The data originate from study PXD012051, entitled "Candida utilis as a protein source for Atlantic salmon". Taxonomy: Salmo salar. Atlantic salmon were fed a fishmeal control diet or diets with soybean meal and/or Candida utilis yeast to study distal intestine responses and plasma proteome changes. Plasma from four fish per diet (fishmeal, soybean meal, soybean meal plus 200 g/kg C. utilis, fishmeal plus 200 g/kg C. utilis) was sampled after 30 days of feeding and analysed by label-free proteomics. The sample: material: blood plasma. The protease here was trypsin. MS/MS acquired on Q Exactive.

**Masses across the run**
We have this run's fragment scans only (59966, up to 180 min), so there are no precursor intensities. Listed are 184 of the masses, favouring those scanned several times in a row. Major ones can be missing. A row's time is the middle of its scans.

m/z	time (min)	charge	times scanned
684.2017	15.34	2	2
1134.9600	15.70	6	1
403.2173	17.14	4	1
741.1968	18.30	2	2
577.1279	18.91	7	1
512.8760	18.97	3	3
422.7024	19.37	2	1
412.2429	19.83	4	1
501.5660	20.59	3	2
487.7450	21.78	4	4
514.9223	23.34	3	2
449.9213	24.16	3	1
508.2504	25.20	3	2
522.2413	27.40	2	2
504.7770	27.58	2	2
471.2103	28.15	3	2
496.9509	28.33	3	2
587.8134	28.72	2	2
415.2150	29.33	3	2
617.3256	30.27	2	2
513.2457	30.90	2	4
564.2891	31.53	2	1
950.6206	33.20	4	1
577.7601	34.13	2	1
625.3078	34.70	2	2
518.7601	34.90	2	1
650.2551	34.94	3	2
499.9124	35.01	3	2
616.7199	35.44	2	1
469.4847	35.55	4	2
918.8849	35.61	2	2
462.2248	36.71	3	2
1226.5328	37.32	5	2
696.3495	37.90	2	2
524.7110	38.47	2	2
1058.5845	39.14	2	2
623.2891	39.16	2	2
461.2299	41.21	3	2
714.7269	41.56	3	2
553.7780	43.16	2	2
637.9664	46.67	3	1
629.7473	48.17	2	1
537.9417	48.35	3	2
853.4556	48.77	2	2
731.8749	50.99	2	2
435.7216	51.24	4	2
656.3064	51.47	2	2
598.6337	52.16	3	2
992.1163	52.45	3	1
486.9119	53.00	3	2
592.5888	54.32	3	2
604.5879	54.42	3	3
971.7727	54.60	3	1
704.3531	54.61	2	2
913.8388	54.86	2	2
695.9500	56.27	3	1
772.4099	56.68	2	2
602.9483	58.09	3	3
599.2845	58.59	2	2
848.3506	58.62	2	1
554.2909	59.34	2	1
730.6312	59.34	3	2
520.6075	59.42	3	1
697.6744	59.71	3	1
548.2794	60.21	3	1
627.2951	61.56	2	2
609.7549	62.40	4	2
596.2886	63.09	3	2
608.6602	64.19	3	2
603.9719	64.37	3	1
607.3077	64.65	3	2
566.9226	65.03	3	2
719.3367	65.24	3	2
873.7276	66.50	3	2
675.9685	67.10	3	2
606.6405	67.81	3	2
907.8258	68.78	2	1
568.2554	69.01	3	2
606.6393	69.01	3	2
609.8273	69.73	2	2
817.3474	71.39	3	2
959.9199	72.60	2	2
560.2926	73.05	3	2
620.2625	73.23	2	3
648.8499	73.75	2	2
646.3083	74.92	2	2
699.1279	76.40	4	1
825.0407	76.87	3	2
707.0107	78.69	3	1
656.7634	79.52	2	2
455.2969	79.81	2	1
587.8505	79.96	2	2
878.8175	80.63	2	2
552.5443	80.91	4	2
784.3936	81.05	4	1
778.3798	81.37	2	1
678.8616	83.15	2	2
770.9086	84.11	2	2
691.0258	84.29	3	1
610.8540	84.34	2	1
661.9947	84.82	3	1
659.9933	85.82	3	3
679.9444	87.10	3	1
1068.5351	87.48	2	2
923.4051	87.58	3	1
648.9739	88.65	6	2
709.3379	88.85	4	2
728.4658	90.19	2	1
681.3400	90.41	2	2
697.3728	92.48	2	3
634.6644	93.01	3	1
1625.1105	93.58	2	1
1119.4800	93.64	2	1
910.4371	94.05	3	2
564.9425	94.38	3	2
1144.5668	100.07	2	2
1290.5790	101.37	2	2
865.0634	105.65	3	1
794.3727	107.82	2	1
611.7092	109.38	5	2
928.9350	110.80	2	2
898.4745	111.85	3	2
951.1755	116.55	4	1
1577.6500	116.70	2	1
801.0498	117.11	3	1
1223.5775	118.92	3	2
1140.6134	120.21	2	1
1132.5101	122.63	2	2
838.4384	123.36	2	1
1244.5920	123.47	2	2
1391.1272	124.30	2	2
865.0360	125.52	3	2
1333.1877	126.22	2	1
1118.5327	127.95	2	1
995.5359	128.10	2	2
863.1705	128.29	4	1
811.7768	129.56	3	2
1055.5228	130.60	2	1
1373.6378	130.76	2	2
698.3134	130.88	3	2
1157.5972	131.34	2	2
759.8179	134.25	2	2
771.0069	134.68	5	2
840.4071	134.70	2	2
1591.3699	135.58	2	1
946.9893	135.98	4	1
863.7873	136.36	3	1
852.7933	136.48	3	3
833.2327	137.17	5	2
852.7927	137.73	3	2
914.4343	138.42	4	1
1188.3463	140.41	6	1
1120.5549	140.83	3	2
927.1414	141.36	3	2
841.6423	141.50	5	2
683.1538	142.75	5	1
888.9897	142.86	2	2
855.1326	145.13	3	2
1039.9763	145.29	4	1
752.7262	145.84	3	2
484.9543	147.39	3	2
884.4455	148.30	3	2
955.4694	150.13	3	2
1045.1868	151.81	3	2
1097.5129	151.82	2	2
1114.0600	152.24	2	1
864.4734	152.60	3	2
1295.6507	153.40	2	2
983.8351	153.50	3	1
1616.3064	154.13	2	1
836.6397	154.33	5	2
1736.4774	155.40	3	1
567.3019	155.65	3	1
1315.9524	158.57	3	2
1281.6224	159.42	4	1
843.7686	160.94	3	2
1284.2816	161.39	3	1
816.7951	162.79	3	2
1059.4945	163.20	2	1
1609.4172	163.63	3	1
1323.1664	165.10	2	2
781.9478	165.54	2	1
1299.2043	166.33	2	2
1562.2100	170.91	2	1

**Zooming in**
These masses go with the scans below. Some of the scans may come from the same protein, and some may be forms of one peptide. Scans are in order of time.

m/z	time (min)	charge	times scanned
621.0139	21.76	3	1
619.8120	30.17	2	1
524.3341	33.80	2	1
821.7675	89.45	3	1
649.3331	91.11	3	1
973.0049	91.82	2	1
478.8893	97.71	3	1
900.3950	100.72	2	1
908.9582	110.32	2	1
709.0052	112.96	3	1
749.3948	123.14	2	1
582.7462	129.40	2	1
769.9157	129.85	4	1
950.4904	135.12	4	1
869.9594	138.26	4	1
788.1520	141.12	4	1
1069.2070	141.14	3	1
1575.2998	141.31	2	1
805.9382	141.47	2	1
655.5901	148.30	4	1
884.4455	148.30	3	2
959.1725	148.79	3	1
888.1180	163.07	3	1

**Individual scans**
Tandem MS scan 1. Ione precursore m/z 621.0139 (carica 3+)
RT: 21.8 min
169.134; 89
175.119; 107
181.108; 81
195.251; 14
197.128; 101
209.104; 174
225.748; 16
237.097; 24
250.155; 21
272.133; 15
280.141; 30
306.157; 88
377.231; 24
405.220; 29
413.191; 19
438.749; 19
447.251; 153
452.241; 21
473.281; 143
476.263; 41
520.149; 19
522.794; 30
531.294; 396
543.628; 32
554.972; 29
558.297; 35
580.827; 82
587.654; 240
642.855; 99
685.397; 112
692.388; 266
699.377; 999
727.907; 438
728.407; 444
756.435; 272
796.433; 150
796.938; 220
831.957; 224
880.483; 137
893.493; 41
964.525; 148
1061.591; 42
Shortlist:
1. VPAHAVVSRKDPELANR isolated at M+2 - near certain
Matched peaks:
  169.134 a(2)
  175.119 y(1)
  181.108 internal AH-CO
  197.128 b(2)
  209.104 internal AH
  250.155 b(3)-H2O
  272.133 y(2)-NH3
  280.141 internal AHA
  306.157 internal PAH
  377.231 a(4)
  405.220 b(4)
  473.281 y(4)
  476.263 b(5)
  531.294 y(14)^3
  554.972 y(15)^3
  580.827 b(11)^2
  642.855 y(11)^2
  692.388 y(12)^2
  699.377 y(6)
  727.907 y(13)^2
  728.407 y(13)^2 isotope
  796.433 y(14)^2
  796.938 y(14)^2 isotope
  831.957 y(15)^2
  880.483 y(16)^2

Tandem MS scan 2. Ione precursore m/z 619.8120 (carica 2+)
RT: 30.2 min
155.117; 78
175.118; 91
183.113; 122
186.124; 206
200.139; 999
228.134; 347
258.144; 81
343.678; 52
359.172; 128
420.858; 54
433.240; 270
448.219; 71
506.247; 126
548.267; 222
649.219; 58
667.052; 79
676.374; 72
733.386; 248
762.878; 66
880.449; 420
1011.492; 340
Shortlist:
1. NLMFK(+57.02)DSAQK - likely
Matched peaks:
  200.139 a(2)
  228.134 b(2)
  258.144 y(2)-NH3
  359.172 b(3)
  433.240 y(4)
  448.219 internal FK(+57.02)D
  506.247 b(4)
  548.267 y(5)
  733.386 y(6)
  880.449 y(7)
  1011.492 y(8)

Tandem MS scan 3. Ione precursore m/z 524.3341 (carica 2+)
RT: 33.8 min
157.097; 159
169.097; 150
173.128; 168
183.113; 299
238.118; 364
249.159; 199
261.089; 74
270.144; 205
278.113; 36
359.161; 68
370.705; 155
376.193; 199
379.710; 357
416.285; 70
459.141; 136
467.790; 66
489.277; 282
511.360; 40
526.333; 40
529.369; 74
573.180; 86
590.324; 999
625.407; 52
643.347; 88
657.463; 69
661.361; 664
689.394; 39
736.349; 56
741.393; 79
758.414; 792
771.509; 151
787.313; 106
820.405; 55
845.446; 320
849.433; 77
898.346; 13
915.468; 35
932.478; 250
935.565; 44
Shortlist:
1. IYNKLVAVK - very likely
Matched peaks:
  249.159 a(2)
  416.285 y(4)
  467.790 y(8)^2
  529.369 y(5)
  657.463 y(6)
  771.509 y(7)
Likely also present: LSSPATLNSR (2+, m/z 523.29): y(3) 376.193, y(4) 489.277, y(5) 590.324, y(6) 661.361, y(7) 758.414, y(8) 845.446, y(9) 932.478

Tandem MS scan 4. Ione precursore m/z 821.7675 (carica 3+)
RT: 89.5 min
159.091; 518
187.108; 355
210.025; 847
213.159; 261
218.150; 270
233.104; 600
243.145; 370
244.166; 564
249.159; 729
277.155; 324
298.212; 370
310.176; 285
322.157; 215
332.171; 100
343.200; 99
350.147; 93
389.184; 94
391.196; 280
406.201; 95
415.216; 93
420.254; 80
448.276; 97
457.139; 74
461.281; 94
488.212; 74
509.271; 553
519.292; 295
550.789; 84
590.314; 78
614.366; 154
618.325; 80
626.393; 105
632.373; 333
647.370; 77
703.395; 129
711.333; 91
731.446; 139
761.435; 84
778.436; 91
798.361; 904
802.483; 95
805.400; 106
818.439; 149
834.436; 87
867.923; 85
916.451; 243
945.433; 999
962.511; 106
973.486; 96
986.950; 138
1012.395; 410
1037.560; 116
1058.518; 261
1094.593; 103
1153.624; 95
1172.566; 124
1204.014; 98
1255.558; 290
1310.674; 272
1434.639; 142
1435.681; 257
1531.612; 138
Shortlist:
1. IYNKLVAVKDFNLFSSDGYAAK - near certain
Matched peaks:
  213.159 internal LV
  218.150 y(2)
  243.145 internal NK
  249.159 a(2)
  277.155 b(2)
  343.200 internal VKD
  391.196 b(3)
  509.271 y(5)
  519.292 b(4)
  614.366 b(5)-H2O
  632.373 b(5)
  703.395 b(12)^2
  711.333 y(7)
  731.446 b(6)
  798.361 y(8)
  802.483 b(7)
  916.451 y(17)^2
  945.433 y(9)
  1058.518 y(10)
  1172.566 y(11)
  1434.639 y(13)

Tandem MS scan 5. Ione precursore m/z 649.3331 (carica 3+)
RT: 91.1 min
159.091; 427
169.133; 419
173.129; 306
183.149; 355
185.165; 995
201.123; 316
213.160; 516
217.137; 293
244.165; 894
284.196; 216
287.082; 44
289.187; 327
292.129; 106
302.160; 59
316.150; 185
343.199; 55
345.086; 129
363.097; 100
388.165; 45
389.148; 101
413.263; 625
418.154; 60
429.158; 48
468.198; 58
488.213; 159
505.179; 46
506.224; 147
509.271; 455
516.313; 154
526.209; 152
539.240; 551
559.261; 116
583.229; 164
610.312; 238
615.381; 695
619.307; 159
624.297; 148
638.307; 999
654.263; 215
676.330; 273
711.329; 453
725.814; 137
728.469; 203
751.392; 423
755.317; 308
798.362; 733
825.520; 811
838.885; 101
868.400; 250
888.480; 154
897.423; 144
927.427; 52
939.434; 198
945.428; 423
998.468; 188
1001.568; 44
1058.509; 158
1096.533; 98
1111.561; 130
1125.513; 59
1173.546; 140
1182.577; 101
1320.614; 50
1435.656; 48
Against scan 4, this peptide measures about 517.30 Da lighter. Recurring here: that scan's y(5), y(7), y(8), y(9) and y(10).
Shortlist:
1. LVAVKDFN(+0.98)LFSSDGYAAK - very likely
Matched peaks:
  185.165 a(2)
  201.123 y(2)-NH3
  213.160 b(2)
  284.196 b(3)
  289.187 y(3)
  292.129 internal GYA
  343.199 internal VKD
  506.224 internal KDFN(+0.98)
  509.271 y(5)
  624.297 y(6)
  711.329 y(7)
  798.362 y(8)
  888.480 b(8)
  927.427 y(9)-H2O
  945.428 y(9)
  1001.568 b(9)
  1058.509 y(10)
  1173.546 y(11)
  1320.614 y(12)

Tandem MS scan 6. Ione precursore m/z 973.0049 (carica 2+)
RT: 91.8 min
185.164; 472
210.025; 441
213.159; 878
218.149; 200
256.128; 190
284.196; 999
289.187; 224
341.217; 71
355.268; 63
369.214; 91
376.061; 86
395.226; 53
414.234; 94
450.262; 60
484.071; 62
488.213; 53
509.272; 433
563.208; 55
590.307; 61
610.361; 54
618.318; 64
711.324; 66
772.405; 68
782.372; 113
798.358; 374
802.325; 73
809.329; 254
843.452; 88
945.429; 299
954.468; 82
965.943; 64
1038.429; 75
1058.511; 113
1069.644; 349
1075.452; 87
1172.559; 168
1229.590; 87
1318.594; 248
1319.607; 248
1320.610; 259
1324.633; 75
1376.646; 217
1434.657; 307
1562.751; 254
Relative to scan 5, the neutral mass is about 0.98 Da lighter. Recurring here: scan 5's b(2), b(3), y(3), y(5), y(7), y(8), y(9) and y(10). Moved by the same mass: scan 5's y(11) to 1172.559, y(12) to 1319.607.
Shortlist:
1. LVAVKDFNLFSSDGYAAK - near certain
Matched peaks:
  185.164 a(2)
  213.159 b(2)
  218.149 y(2)
  284.196 b(3)
  289.187 y(3)
  414.234 internal AVKD
  509.272 y(5)
  711.324 y(7)
  798.358 y(8)
  945.429 y(9)
  1058.511 y(10)
  1172.559 y(11)
  1319.607 y(12)
  1320.610 y(12) isotope
  1434.657 y(13)
  1562.751 y(14)

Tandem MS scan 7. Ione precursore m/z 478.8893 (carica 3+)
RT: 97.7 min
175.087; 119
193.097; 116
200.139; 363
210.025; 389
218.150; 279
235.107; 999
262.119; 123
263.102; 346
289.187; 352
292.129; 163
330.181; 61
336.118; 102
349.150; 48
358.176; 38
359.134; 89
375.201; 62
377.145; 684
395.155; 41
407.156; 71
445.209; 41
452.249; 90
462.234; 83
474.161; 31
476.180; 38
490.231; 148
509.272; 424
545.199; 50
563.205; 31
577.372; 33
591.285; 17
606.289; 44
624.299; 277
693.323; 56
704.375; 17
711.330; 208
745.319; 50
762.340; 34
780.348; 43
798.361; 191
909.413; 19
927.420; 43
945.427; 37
Against scan 6, the neutral mass is about 510.35 Da lighter. Recurring here: scan 6's y(2), y(3), y(5), y(7), y(8) and y(9).
Shortlist:
1. DFNLFSSDGYAAK - near certain
Matched peaks:
  200.139 y(2)-H2O
  218.150 y(2)
  235.107 a(2)
  262.119 internal FN
  263.102 b(2)
  289.187 y(3)
  292.129 internal GYA
  336.118 internal DGY
  349.150 a(3)
  359.134 b(3)-H2O
  375.201 internal FNL
  377.145 b(3)
  407.156 internal DGYA
  452.249 y(4)
  462.234 a(4)
  490.231 b(4)
  509.272 y(5)
  606.289 y(6)-H2O
  624.299 y(6)
  693.323 y(7)-H2O
  711.330 y(7)
  780.348 y(8)-H2O
  798.361 y(8)
  927.420 y(9)-H2O
  945.427 y(9)

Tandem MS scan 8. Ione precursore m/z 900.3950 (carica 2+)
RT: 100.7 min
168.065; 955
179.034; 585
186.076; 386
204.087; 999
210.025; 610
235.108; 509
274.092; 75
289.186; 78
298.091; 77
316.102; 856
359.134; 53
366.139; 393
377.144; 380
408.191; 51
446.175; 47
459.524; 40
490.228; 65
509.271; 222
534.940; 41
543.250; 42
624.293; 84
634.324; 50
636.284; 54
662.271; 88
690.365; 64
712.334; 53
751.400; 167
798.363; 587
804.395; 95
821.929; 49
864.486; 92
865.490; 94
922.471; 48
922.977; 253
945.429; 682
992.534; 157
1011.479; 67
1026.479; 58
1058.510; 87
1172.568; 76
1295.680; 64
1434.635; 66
Shortlist:
1. DFNLFSSDGYAAK with O-linked sugar of composition HexNAc1Hex1 (+365.132 Da); the site is not settled - very likely
Matched peaks:
  168.065 HexNAc-2H2O oxonium
  186.076 HexNAc-H2O oxonium
  204.087 HexNAc oxonium
  235.108 a(2)
  289.186 y(3)
  359.134 b(3)-H2O
  366.139 HexHexNAc oxonium
  377.144 b(3)
  490.228 b(4)
  509.271 y(5)
  624.293 y(6)
  798.363 y(8)
  945.429 y(9)
  1058.510 y(10)
  1172.568 y(11)
  1434.635 Y0

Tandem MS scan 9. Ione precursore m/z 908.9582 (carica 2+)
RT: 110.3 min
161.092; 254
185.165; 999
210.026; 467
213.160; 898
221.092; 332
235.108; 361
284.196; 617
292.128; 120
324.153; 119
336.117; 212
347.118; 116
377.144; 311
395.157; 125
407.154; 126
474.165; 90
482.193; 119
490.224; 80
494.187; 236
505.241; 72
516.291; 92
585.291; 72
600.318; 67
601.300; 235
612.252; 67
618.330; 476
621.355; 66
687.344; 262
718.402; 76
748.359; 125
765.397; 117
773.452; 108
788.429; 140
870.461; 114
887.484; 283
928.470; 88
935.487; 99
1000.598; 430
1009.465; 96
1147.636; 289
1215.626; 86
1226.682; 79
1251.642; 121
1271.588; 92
Against scan 6, this peptide measures about 128.09 Da lighter. Recurring here: that scan's b(2) and b(3). Shifted by that mass: that scan's y(3) to 161.092 (y(2) here).
Shortlist:
1. LVAVKDFNLFSSDGYAA - near certain
Matched peaks:
  161.092 y(2)
  185.165 a(2)
  213.160 b(2)
  221.092 internal GY
  235.108 internal FS
  284.196 b(3)
  292.128 internal GYA
  324.153 y(3)
  336.117 internal DGY
  347.118 internal SSDG
  377.144 internal DFN
  407.154 internal DGYA
  490.224 internal DFNL
  505.241 internal KDFN
  773.452 b(7)
  870.461 b(8)-NH3
  887.484 b(8)
  1000.598 b(9)
  1147.636 b(10)

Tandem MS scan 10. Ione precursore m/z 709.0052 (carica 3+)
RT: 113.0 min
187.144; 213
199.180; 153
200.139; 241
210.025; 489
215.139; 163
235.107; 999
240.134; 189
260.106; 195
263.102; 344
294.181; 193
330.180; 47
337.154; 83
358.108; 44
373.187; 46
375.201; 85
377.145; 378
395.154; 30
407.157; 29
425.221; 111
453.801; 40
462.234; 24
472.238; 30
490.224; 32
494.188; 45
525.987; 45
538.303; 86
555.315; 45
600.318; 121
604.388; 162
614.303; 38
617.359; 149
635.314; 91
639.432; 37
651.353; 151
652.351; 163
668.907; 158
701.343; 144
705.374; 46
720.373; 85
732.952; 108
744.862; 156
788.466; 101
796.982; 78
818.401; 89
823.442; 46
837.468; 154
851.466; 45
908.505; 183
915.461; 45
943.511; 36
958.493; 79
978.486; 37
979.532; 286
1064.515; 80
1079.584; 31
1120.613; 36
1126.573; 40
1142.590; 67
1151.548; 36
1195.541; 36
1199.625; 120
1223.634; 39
Against scan 7, the neutral mass is about 690.35 Da heavier. The peaks in common include that scan's b(2), b(3) and b(4). Shifted by that mass: that scan's y(2) to 908.505 (y(7) here), y(3) to 979.532 (y(8) here), y(4) to 1142.590 (y(9) here), y(5) to 1199.625 (y(10) here).
Shortlist:
1. DFNLFSSDGYAAK(+57.02)NLMFK - very likely
Matched peaks:
  235.107 a(2)
  263.102 b(2)
  294.181 y(2)
  375.201 internal FNL
  377.145 b(3)
  407.157 internal DGYA
  425.221 y(3)
  462.234 a(4)
  490.224 b(4)
  538.303 y(4)
  600.318 y(10)^2
  635.314 y(5)-NH3
  652.351 y(5)
  701.343 y(12)^2
  744.862 y(13)^2
  818.401 y(14)^2
  837.468 y(6)
  908.505 y(7)
  979.532 y(8)
  1142.590 y(9)
  1199.625 y(10)

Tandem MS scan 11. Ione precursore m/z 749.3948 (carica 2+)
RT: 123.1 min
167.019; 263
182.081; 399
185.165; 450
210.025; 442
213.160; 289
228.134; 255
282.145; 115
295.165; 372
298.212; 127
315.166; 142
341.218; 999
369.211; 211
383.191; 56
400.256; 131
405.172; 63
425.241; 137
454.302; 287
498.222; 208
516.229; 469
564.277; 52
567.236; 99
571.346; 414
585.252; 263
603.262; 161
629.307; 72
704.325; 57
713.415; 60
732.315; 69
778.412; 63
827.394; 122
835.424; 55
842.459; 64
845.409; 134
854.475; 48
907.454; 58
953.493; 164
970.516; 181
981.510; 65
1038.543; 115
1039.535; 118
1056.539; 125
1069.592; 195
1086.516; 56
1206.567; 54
Shortlist:
1. LVQLPTTTDSFLY - near certain
Matched peaks:
  182.081 y(1)
  185.165 a(2)
  213.160 b(2)
  295.165 y(2)
  341.218 b(3)
  454.302 b(4)
  516.229 internal PTTTD
  603.262 internal PTTTDS
  1038.543 b(10)-H2O
  1039.535 b(10)-NH3

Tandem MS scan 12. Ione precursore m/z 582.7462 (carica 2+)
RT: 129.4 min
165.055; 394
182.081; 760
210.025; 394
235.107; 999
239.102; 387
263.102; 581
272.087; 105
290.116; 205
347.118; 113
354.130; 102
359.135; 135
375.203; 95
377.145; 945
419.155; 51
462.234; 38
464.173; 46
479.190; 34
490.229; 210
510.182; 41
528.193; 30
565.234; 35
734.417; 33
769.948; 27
Compared with scan 7, the neutral mass is about 270.17 Da lighter. The peaks in common include scan 7's b(2), b(3) and b(4). Moved by the same mass: scan 7's y(4) to 182.081 (y(1) here), y(5) to 239.102 (y(2) here), y(6) to 354.130 (y(3) here), y(8) to 528.193 (y(5) here).
Shortlist:
1. DFNLFSSDGY - near certain
Matched peaks:
  182.081 y(1)
  235.107 a(2)
  239.102 y(2)
  263.102 b(2)
  347.118 internal SSDG
  354.130 y(3)
  359.135 b(3)-H2O
  375.203 internal FNL
  377.145 b(3)
  462.234 a(4)
  490.229 b(4)
  510.182 y(5)-H2O
  528.193 y(5)

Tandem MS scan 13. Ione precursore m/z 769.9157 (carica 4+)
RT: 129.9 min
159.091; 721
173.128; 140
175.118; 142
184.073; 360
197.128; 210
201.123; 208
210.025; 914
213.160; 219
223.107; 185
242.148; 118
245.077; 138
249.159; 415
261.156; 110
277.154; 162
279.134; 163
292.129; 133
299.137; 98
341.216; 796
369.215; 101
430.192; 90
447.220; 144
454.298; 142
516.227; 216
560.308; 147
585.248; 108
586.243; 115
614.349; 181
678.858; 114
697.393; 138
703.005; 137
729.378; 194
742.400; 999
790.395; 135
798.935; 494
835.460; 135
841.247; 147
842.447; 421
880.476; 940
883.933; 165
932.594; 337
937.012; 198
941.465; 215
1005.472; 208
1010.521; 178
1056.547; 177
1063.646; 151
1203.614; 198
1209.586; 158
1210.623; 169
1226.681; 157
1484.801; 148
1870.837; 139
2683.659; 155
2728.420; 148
Shortlist:
1. LVQLPTTTDSFLYLGAEYMSTIRSLKK isolated at M+1 - very likely
Matched peaks:
  213.160 b(2)
  242.148 internal LGA
  341.216 b(3)
  454.298 b(4)
  516.227 internal PTTTD
  742.400 y(13)^2
  798.935 y(14)^2
  842.447 y(22)^3
  880.476 y(15)^2
  932.594 y(8)
  937.012 y(16)^2
  1056.547 b(10)
  1063.646 y(9)
  1203.614 b(11)
  1226.681 y(10)

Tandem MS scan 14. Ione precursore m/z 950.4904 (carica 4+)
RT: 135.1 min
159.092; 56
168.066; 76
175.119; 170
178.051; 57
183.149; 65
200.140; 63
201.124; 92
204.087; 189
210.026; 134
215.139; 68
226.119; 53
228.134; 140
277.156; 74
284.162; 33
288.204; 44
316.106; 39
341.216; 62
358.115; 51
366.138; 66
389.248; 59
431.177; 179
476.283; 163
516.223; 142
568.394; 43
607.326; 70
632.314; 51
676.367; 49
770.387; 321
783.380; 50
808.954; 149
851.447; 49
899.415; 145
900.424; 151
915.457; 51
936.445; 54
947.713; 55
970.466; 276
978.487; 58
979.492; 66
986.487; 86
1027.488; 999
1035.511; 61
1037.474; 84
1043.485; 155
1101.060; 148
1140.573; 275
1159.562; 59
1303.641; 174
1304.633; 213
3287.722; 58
Shortlist:
1. NLM(+15.99)FKDSAQKLVQLPTTTDSFLYLGAEYMSTIR isolated at M+1 - toss-up
2. NLMFKDSAQKLVQLP(+15.99)TTTDSFLYLGAEYMSTIR isolated at M+1 - long shot
Matched peaks (best match):
  175.119 y(1)
  200.140 a(2)
  215.139 internal TI
  228.134 b(2)
  277.156 internal LY
  288.204 y(2)
  341.216 internal LVQ
  389.248 y(3)
  476.283 y(4)
  607.326 y(5)
  632.314 b(5)-H2O
  770.387 y(6)
  970.466 y(8)
  1027.488 y(9)
  1140.573 y(10)
  1303.641 y(11)
  1304.633 y(11) isotope

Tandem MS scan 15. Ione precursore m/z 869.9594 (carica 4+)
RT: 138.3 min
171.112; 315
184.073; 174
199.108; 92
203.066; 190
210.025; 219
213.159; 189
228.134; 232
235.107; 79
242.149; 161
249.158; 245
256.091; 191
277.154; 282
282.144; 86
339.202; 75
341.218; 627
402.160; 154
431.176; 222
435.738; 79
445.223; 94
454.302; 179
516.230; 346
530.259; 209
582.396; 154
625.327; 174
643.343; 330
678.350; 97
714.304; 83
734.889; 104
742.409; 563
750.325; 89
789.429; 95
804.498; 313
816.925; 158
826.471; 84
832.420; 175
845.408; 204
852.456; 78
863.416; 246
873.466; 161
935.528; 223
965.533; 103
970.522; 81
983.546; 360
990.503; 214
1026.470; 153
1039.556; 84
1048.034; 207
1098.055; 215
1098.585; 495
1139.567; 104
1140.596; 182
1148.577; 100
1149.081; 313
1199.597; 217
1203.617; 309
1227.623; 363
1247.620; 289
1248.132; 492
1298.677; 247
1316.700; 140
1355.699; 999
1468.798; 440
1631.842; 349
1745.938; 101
Shortlist:
1. DSAQKLVQLPTTTDSFLYLGAEYMSTIRSLK - near certain
Matched peaks:
  171.112 internal LG
  199.108 internal PT
  203.066 b(2)
  213.159 internal LV
  228.134 internal VQ
  235.107 internal SF
  242.149 internal QL
  249.158 internal LY-CO
  256.091 b(3)-H2O
  277.154 internal LY
  339.202 internal QLP
  341.218 internal LVQ
  402.160 b(4)
  435.738 b(8)^2
  454.302 internal LVQL
  516.230 internal PTTTD
  530.259 b(5)
  625.327 b(6)-H2O
  643.343 b(6)
  678.350 y(12)^2
  734.889 y(13)^2
  742.409 b(7)
  804.498 y(7)
  852.456 b(8)-H2O
  935.528 y(8)
  965.533 b(9)-H2O
  983.546 b(9)
  1098.055 y(19)^2
  1098.585 y(9)
  1139.567 y(20)-H2O^2
  1148.577 y(20)^2
  1227.623 y(10)
  1247.620 y(22)^2
  1248.132 y(22)^2 isotope
  1298.677 y(11)
  1355.699 y(12)
  1468.798 y(13)
  1631.842 y(14)

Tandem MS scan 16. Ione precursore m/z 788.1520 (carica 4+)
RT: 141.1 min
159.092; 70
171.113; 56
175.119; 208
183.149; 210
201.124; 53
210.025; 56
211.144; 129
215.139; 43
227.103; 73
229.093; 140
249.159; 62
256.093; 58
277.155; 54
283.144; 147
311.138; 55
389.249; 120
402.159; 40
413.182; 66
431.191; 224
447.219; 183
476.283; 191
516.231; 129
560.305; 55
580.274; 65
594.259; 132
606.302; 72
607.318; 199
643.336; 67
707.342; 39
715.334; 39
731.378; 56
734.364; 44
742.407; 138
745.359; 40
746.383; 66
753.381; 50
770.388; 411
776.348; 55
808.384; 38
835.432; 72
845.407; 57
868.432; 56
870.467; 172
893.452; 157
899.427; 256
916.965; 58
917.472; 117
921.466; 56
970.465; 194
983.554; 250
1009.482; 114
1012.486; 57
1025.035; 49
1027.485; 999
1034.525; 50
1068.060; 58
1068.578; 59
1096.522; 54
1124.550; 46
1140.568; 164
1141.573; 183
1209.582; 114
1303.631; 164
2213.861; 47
Shortlist:
1. DSAQKLVQLPTTTDSFLYLGAEYMSTIR isolated at M+1 - near certain
Matched peaks:
  171.113 internal LG
  175.119 y(1)
  183.149 internal LP-CO
  211.144 internal LP
  215.139 internal TI
  249.159 internal LY-CO
  256.093 b(3)-H2O
  277.155 internal LY
  389.249 y(3)
  402.159 b(4)
  476.283 y(4)
  516.231 internal PTTTD
  607.318 y(5)
  643.336 b(6)
  742.407 b(7)
  770.388 y(6)
  870.467 b(8)
  899.427 y(7)
  970.465 y(8)
  983.554 b(9)
  1009.482 y(9)-H2O
  1027.485 y(9)
  1140.568 y(10)
  1141.573 y(10) isotope
  1303.631 y(11)

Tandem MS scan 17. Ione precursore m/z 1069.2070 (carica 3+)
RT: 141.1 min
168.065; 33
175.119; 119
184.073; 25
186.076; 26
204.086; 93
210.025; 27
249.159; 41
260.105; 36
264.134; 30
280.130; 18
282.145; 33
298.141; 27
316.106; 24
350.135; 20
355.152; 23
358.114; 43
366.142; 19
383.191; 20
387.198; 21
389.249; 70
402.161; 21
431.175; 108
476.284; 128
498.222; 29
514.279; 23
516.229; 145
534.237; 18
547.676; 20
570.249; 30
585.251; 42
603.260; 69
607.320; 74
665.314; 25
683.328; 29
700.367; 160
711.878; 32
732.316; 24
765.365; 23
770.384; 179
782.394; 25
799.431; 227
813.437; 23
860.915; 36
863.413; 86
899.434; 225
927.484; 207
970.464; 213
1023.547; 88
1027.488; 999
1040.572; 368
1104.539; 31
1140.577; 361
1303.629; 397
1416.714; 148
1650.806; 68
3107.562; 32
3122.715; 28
Shortlist:
1. DSAQK(+57.02)LVQLPTTTDSFLYLGAEYMSTIR - likely
Matched peaks:
  175.119 y(1)
  350.135 internal DSF
  389.249 y(3)
  402.161 b(4)
  476.284 y(4)
  516.229 internal PTTTD
  570.249 b(5)-NH3
  603.260 internal PTTTDS
  607.320 y(5)
  683.328 b(6)-NH3
  700.367 b(6)
  711.878 b(13)-H2O^2
  770.384 y(6)
  782.394 y(13)^2
  799.431 b(7)
  899.434 y(7)
  927.484 b(8)
  970.464 y(8)
  1023.547 b(9)-NH3
  1027.488 y(9)
  1040.572 b(9)
  1140.577 y(10)
  1303.629 y(11)
  1416.714 y(12)
  1650.806 y(14)

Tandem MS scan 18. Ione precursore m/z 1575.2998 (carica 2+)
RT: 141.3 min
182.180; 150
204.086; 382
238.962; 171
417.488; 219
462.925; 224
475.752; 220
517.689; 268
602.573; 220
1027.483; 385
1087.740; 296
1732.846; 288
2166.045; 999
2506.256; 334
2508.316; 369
Shortlist:
1. DSAQKLVQLPTTTDSFLYLGAEYMSTIR isolated at M+1 - toss-up
Matched peaks:
  1027.483 y(9)
  1732.846 b(16)
  2166.045 y(19)
  2506.256 y(22)

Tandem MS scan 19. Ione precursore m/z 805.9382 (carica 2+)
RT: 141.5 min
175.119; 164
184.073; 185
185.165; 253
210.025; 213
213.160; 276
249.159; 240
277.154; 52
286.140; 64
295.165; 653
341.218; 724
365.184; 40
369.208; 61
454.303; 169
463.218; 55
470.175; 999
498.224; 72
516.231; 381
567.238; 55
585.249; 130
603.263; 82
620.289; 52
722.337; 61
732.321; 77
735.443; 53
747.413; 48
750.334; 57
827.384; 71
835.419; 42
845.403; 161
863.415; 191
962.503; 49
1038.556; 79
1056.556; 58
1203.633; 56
Relative to scan 11, the neutral mass is about 113.09 Da heavier. Shared peaks include that scan's b(2), b(3) and b(4). Shifted by that mass: that scan's y(1) to 295.165 (y(2) here).
Shortlist:
1. LVQLPTTTDSFLYL - very likely
Matched peaks:
  185.165 a(2)
  213.160 b(2)
  277.154 y(2)-H2O
  295.165 y(2)
  341.218 b(3)
  454.303 b(4)
  463.218 internal DSFL
  516.231 internal PTTTD
  603.263 internal PTTTDS
  735.443 b(7)-H2O
  1056.556 b(10)
  1203.633 b(11)

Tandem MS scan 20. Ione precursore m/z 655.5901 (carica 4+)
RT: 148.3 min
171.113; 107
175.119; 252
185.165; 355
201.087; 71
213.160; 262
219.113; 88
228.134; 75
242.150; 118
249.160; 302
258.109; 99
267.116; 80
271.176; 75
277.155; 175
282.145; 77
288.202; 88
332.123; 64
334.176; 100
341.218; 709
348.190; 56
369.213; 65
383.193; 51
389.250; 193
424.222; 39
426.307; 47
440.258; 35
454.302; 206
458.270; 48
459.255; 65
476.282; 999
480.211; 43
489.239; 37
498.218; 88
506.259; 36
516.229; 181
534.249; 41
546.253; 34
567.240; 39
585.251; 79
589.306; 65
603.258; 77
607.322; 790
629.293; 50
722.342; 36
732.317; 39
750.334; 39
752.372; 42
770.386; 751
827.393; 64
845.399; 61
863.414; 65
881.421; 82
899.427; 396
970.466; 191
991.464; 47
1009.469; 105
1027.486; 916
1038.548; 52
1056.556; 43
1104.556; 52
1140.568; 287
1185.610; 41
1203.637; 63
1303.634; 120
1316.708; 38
Relative to scan 19, the neutral mass is about 1008.47 Da heavier. The peaks in common include scan 19's b(2), b(3), b(4) and b(10). Shifted by that mass: that scan's y(2) to 1303.634 (y(11) here).
Shortlist:
1. LVQLPTTTDSFLYLGAEYMSTIR - near certain
Matched peaks:
  171.113 internal LG
  175.119 y(1)
  185.165 a(2)
  201.087 internal AE
  213.160 b(2)
  228.134 internal VQ
  242.150 internal QL
  249.160 internal LY-CO
  258.109 internal GAE
  271.176 y(2)-NH3
  277.155 internal LY
  288.202 y(2)
  334.176 internal YLG
  341.218 b(3)
  348.190 internal SFL
  389.250 y(3)
  424.222 internal FLY
  426.307 a(4)
  454.302 b(4)
  458.270 y(4)-H2O
  459.255 y(4)-NH3
  476.282 y(4)
  516.229 internal PTTTD
  589.306 y(5)-H2O
  603.258 internal PTTTDS
  607.322 y(5)
  752.372 y(6)-H2O
  770.386 y(6)
  881.421 y(7)-H2O
  899.427 y(7)
  970.466 y(8)
  1009.469 y(9)-H2O
  1027.486 y(9)
  1038.548 b(10)-H2O
  1056.556 b(10)
  1140.568 y(10)
  1185.610 b(11)-H2O
  1303.634 y(11)
  1316.708 b(12)

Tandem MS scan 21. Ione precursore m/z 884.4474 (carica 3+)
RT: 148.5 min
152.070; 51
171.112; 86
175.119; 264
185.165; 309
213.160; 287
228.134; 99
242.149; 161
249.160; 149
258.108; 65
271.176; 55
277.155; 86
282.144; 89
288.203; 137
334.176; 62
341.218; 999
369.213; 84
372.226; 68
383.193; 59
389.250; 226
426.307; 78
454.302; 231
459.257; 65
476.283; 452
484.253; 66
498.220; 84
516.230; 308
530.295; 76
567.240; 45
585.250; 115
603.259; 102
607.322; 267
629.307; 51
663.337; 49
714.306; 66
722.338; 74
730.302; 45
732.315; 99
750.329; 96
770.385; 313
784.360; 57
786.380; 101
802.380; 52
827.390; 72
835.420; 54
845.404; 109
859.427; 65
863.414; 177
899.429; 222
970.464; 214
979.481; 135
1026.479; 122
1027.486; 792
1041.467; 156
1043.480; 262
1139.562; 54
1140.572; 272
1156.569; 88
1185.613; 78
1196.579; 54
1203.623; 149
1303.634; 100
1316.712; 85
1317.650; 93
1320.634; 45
Shortlist: no confident match

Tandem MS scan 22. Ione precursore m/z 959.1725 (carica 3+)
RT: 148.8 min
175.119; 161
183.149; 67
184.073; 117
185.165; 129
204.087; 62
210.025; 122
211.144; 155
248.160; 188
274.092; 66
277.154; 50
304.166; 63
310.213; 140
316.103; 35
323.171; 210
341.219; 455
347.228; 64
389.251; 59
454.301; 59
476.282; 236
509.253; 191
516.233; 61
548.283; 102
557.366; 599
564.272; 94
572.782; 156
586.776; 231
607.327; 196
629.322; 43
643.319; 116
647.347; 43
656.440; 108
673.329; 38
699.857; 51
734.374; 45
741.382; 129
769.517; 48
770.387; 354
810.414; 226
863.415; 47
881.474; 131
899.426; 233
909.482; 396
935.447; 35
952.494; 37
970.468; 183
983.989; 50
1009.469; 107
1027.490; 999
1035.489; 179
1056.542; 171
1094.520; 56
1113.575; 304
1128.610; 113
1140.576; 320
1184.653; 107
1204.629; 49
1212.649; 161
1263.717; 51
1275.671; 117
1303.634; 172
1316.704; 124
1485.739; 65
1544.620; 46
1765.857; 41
Compared with scan 20, the neutral mass is about 256.16 Da heavier. Recurring here: scan 20's y(4), y(5), y(6), y(7), y(8), y(9), y(10) and y(11).
Shortlist:
1. QKLVQLPTTTDSFLYLGAEYMSTIR - very likely
Matched peaks:
  175.119 y(1)
  304.166 y(5)^2
  341.219 internal LVQ
  389.251 y(3)
  454.301 internal LVQL
  476.282 y(4)
  516.233 internal PTTTD
  607.327 y(5)
  643.319 y(11)-H2O^2
  699.857 y(12)-H2O^2
  770.387 y(6)
  899.426 y(7)
  970.468 y(8)
  1009.469 y(9)-H2O
  1027.490 y(9)
  1140.576 y(10)
  1303.634 y(11)
  1765.857 y(15)

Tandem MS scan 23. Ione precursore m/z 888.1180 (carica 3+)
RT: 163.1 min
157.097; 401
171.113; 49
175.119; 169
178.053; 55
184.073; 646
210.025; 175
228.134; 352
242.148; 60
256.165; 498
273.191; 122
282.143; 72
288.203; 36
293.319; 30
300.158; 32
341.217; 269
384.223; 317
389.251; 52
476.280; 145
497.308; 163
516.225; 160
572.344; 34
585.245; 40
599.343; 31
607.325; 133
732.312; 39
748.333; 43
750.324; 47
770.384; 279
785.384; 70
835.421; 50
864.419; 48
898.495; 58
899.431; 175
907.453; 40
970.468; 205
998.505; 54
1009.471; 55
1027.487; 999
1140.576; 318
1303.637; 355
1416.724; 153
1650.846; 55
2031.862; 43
Relative to scan 20, this peptide measures about 43.00 Da heavier. Shared peaks include that scan's y(4), y(5), y(6), y(7), y(8), y(9), y(10) and y(11). Shifted by that mass: scan 20's b(2) to 256.165, b(3) to 384.223, b(4) to 497.308.
Shortlist:
1. (+43.01)-LVQLPTTTDSFLYLGAEYMSTIR - very likely
Matched peaks:
  157.097 b(1)
  171.113 internal LG
  175.119 y(1)
  228.134 internal VQ
  242.148 internal QL
  256.165 b(2)
  282.143 internal PTT-H2O
  288.203 y(2)
  300.158 internal PTT
  341.217 internal VQL
  384.223 b(3)
  389.251 y(3)
  476.280 y(4)
  497.308 b(4)
  607.325 y(5)
  770.384 y(6)
  899.431 y(7)
  970.468 y(8)
  1009.471 y(9)-H2O
  1027.487 y(9)
  1140.576 y(10)
  1303.637 y(11)
  1416.724 y(12)

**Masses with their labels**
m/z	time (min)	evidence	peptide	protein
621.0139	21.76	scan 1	VPAHAVVSRKDPELANR isolated at M+2	tf1 (or a close relative)
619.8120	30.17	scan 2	NLMFK(+57.02)DSAQK (uncertain)	tf1 (or a close relative), if the peptide is right
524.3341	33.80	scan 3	IYNKLVAVK	tf1 (or a close relative)
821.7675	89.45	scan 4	IYNKLVAVKDFNLFSSDGYAAK	tf1 (or a close relative)
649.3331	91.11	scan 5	LVAVKDFN(+0.98)LFSSDGYAAK	tf1 (or a close relative)
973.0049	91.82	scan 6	LVAVKDFNLFSSDGYAAK	tf1 (or a close relative)
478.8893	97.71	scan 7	DFNLFSSDGYAAK	tf1 (or a close relative)
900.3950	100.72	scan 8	DFNLFSSDGYAAK, carrying O-linked sugar of composition HexNAc1Hex1 (+365.132 Da) at an undetermined site	tf1 (or a close relative)
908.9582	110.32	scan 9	LVAVKDFNLFSSDGYAA	tf1 (or a close relative)
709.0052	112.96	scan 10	DFNLFSSDGYAAK(+57.02)NLMFK	tf1 (or a close relative)
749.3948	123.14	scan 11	LVQLPTTTDSFLY	tf1 (or a close relative)
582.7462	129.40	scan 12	DFNLFSSDGY	tf1 (or a close relative)
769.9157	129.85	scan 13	LVQLPTTTDSFLYLGAEYMSTIRSLKK isolated at M+1	tf1 (or a close relative)
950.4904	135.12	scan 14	NLM(+15.99)FKDSAQKLVQLPTTTDSFLYLGAEYMSTIR isolated at M+1 (site uncertain)	tf1 (or a close relative)
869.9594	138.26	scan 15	DSAQKLVQLPTTTDSFLYLGAEYMSTIRSLK	tf1 (or a close relative)
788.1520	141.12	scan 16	DSAQKLVQLPTTTDSFLYLGAEYMSTIR isolated at M+1	tf1 (or a close relative)
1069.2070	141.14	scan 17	DSAQK(+57.02)LVQLPTTTDSFLYLGAEYMSTIR (uncertain)	tf1 (or a close relative), if the peptide is right
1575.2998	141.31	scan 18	DSAQKLVQLPTTTDSFLYLGAEYMSTIR isolated at M+1 (uncertain)	tf1 (or a close relative), if the peptide is right
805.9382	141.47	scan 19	LVQLPTTTDSFLYL	tf1 (or a close relative)
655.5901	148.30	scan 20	LVQLPTTTDSFLYLGAEYMSTIR	tf1 (or a close relative)
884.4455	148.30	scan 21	unassigned	-
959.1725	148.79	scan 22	QKLVQLPTTTDSFLYLGAEYMSTIR	tf1 (or a close relative)
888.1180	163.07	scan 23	(+43.01)-LVQLPTTTDSFLYLGAEYMSTIR	tf1 (or a close relative)

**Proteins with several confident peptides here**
- Scans 1, 3, 4, 5, 6, 7, 8, 9, 10, 11, 12, 13, 14, 15, 16, 19, 20, 22 and 23: 16 peptides of Serotransferrin-1 (tf1, P80426). These scans cover residues 254-329 of its 690 residues. Each could also come from a close relative. Scans 2, 17 and 18 may belong here too.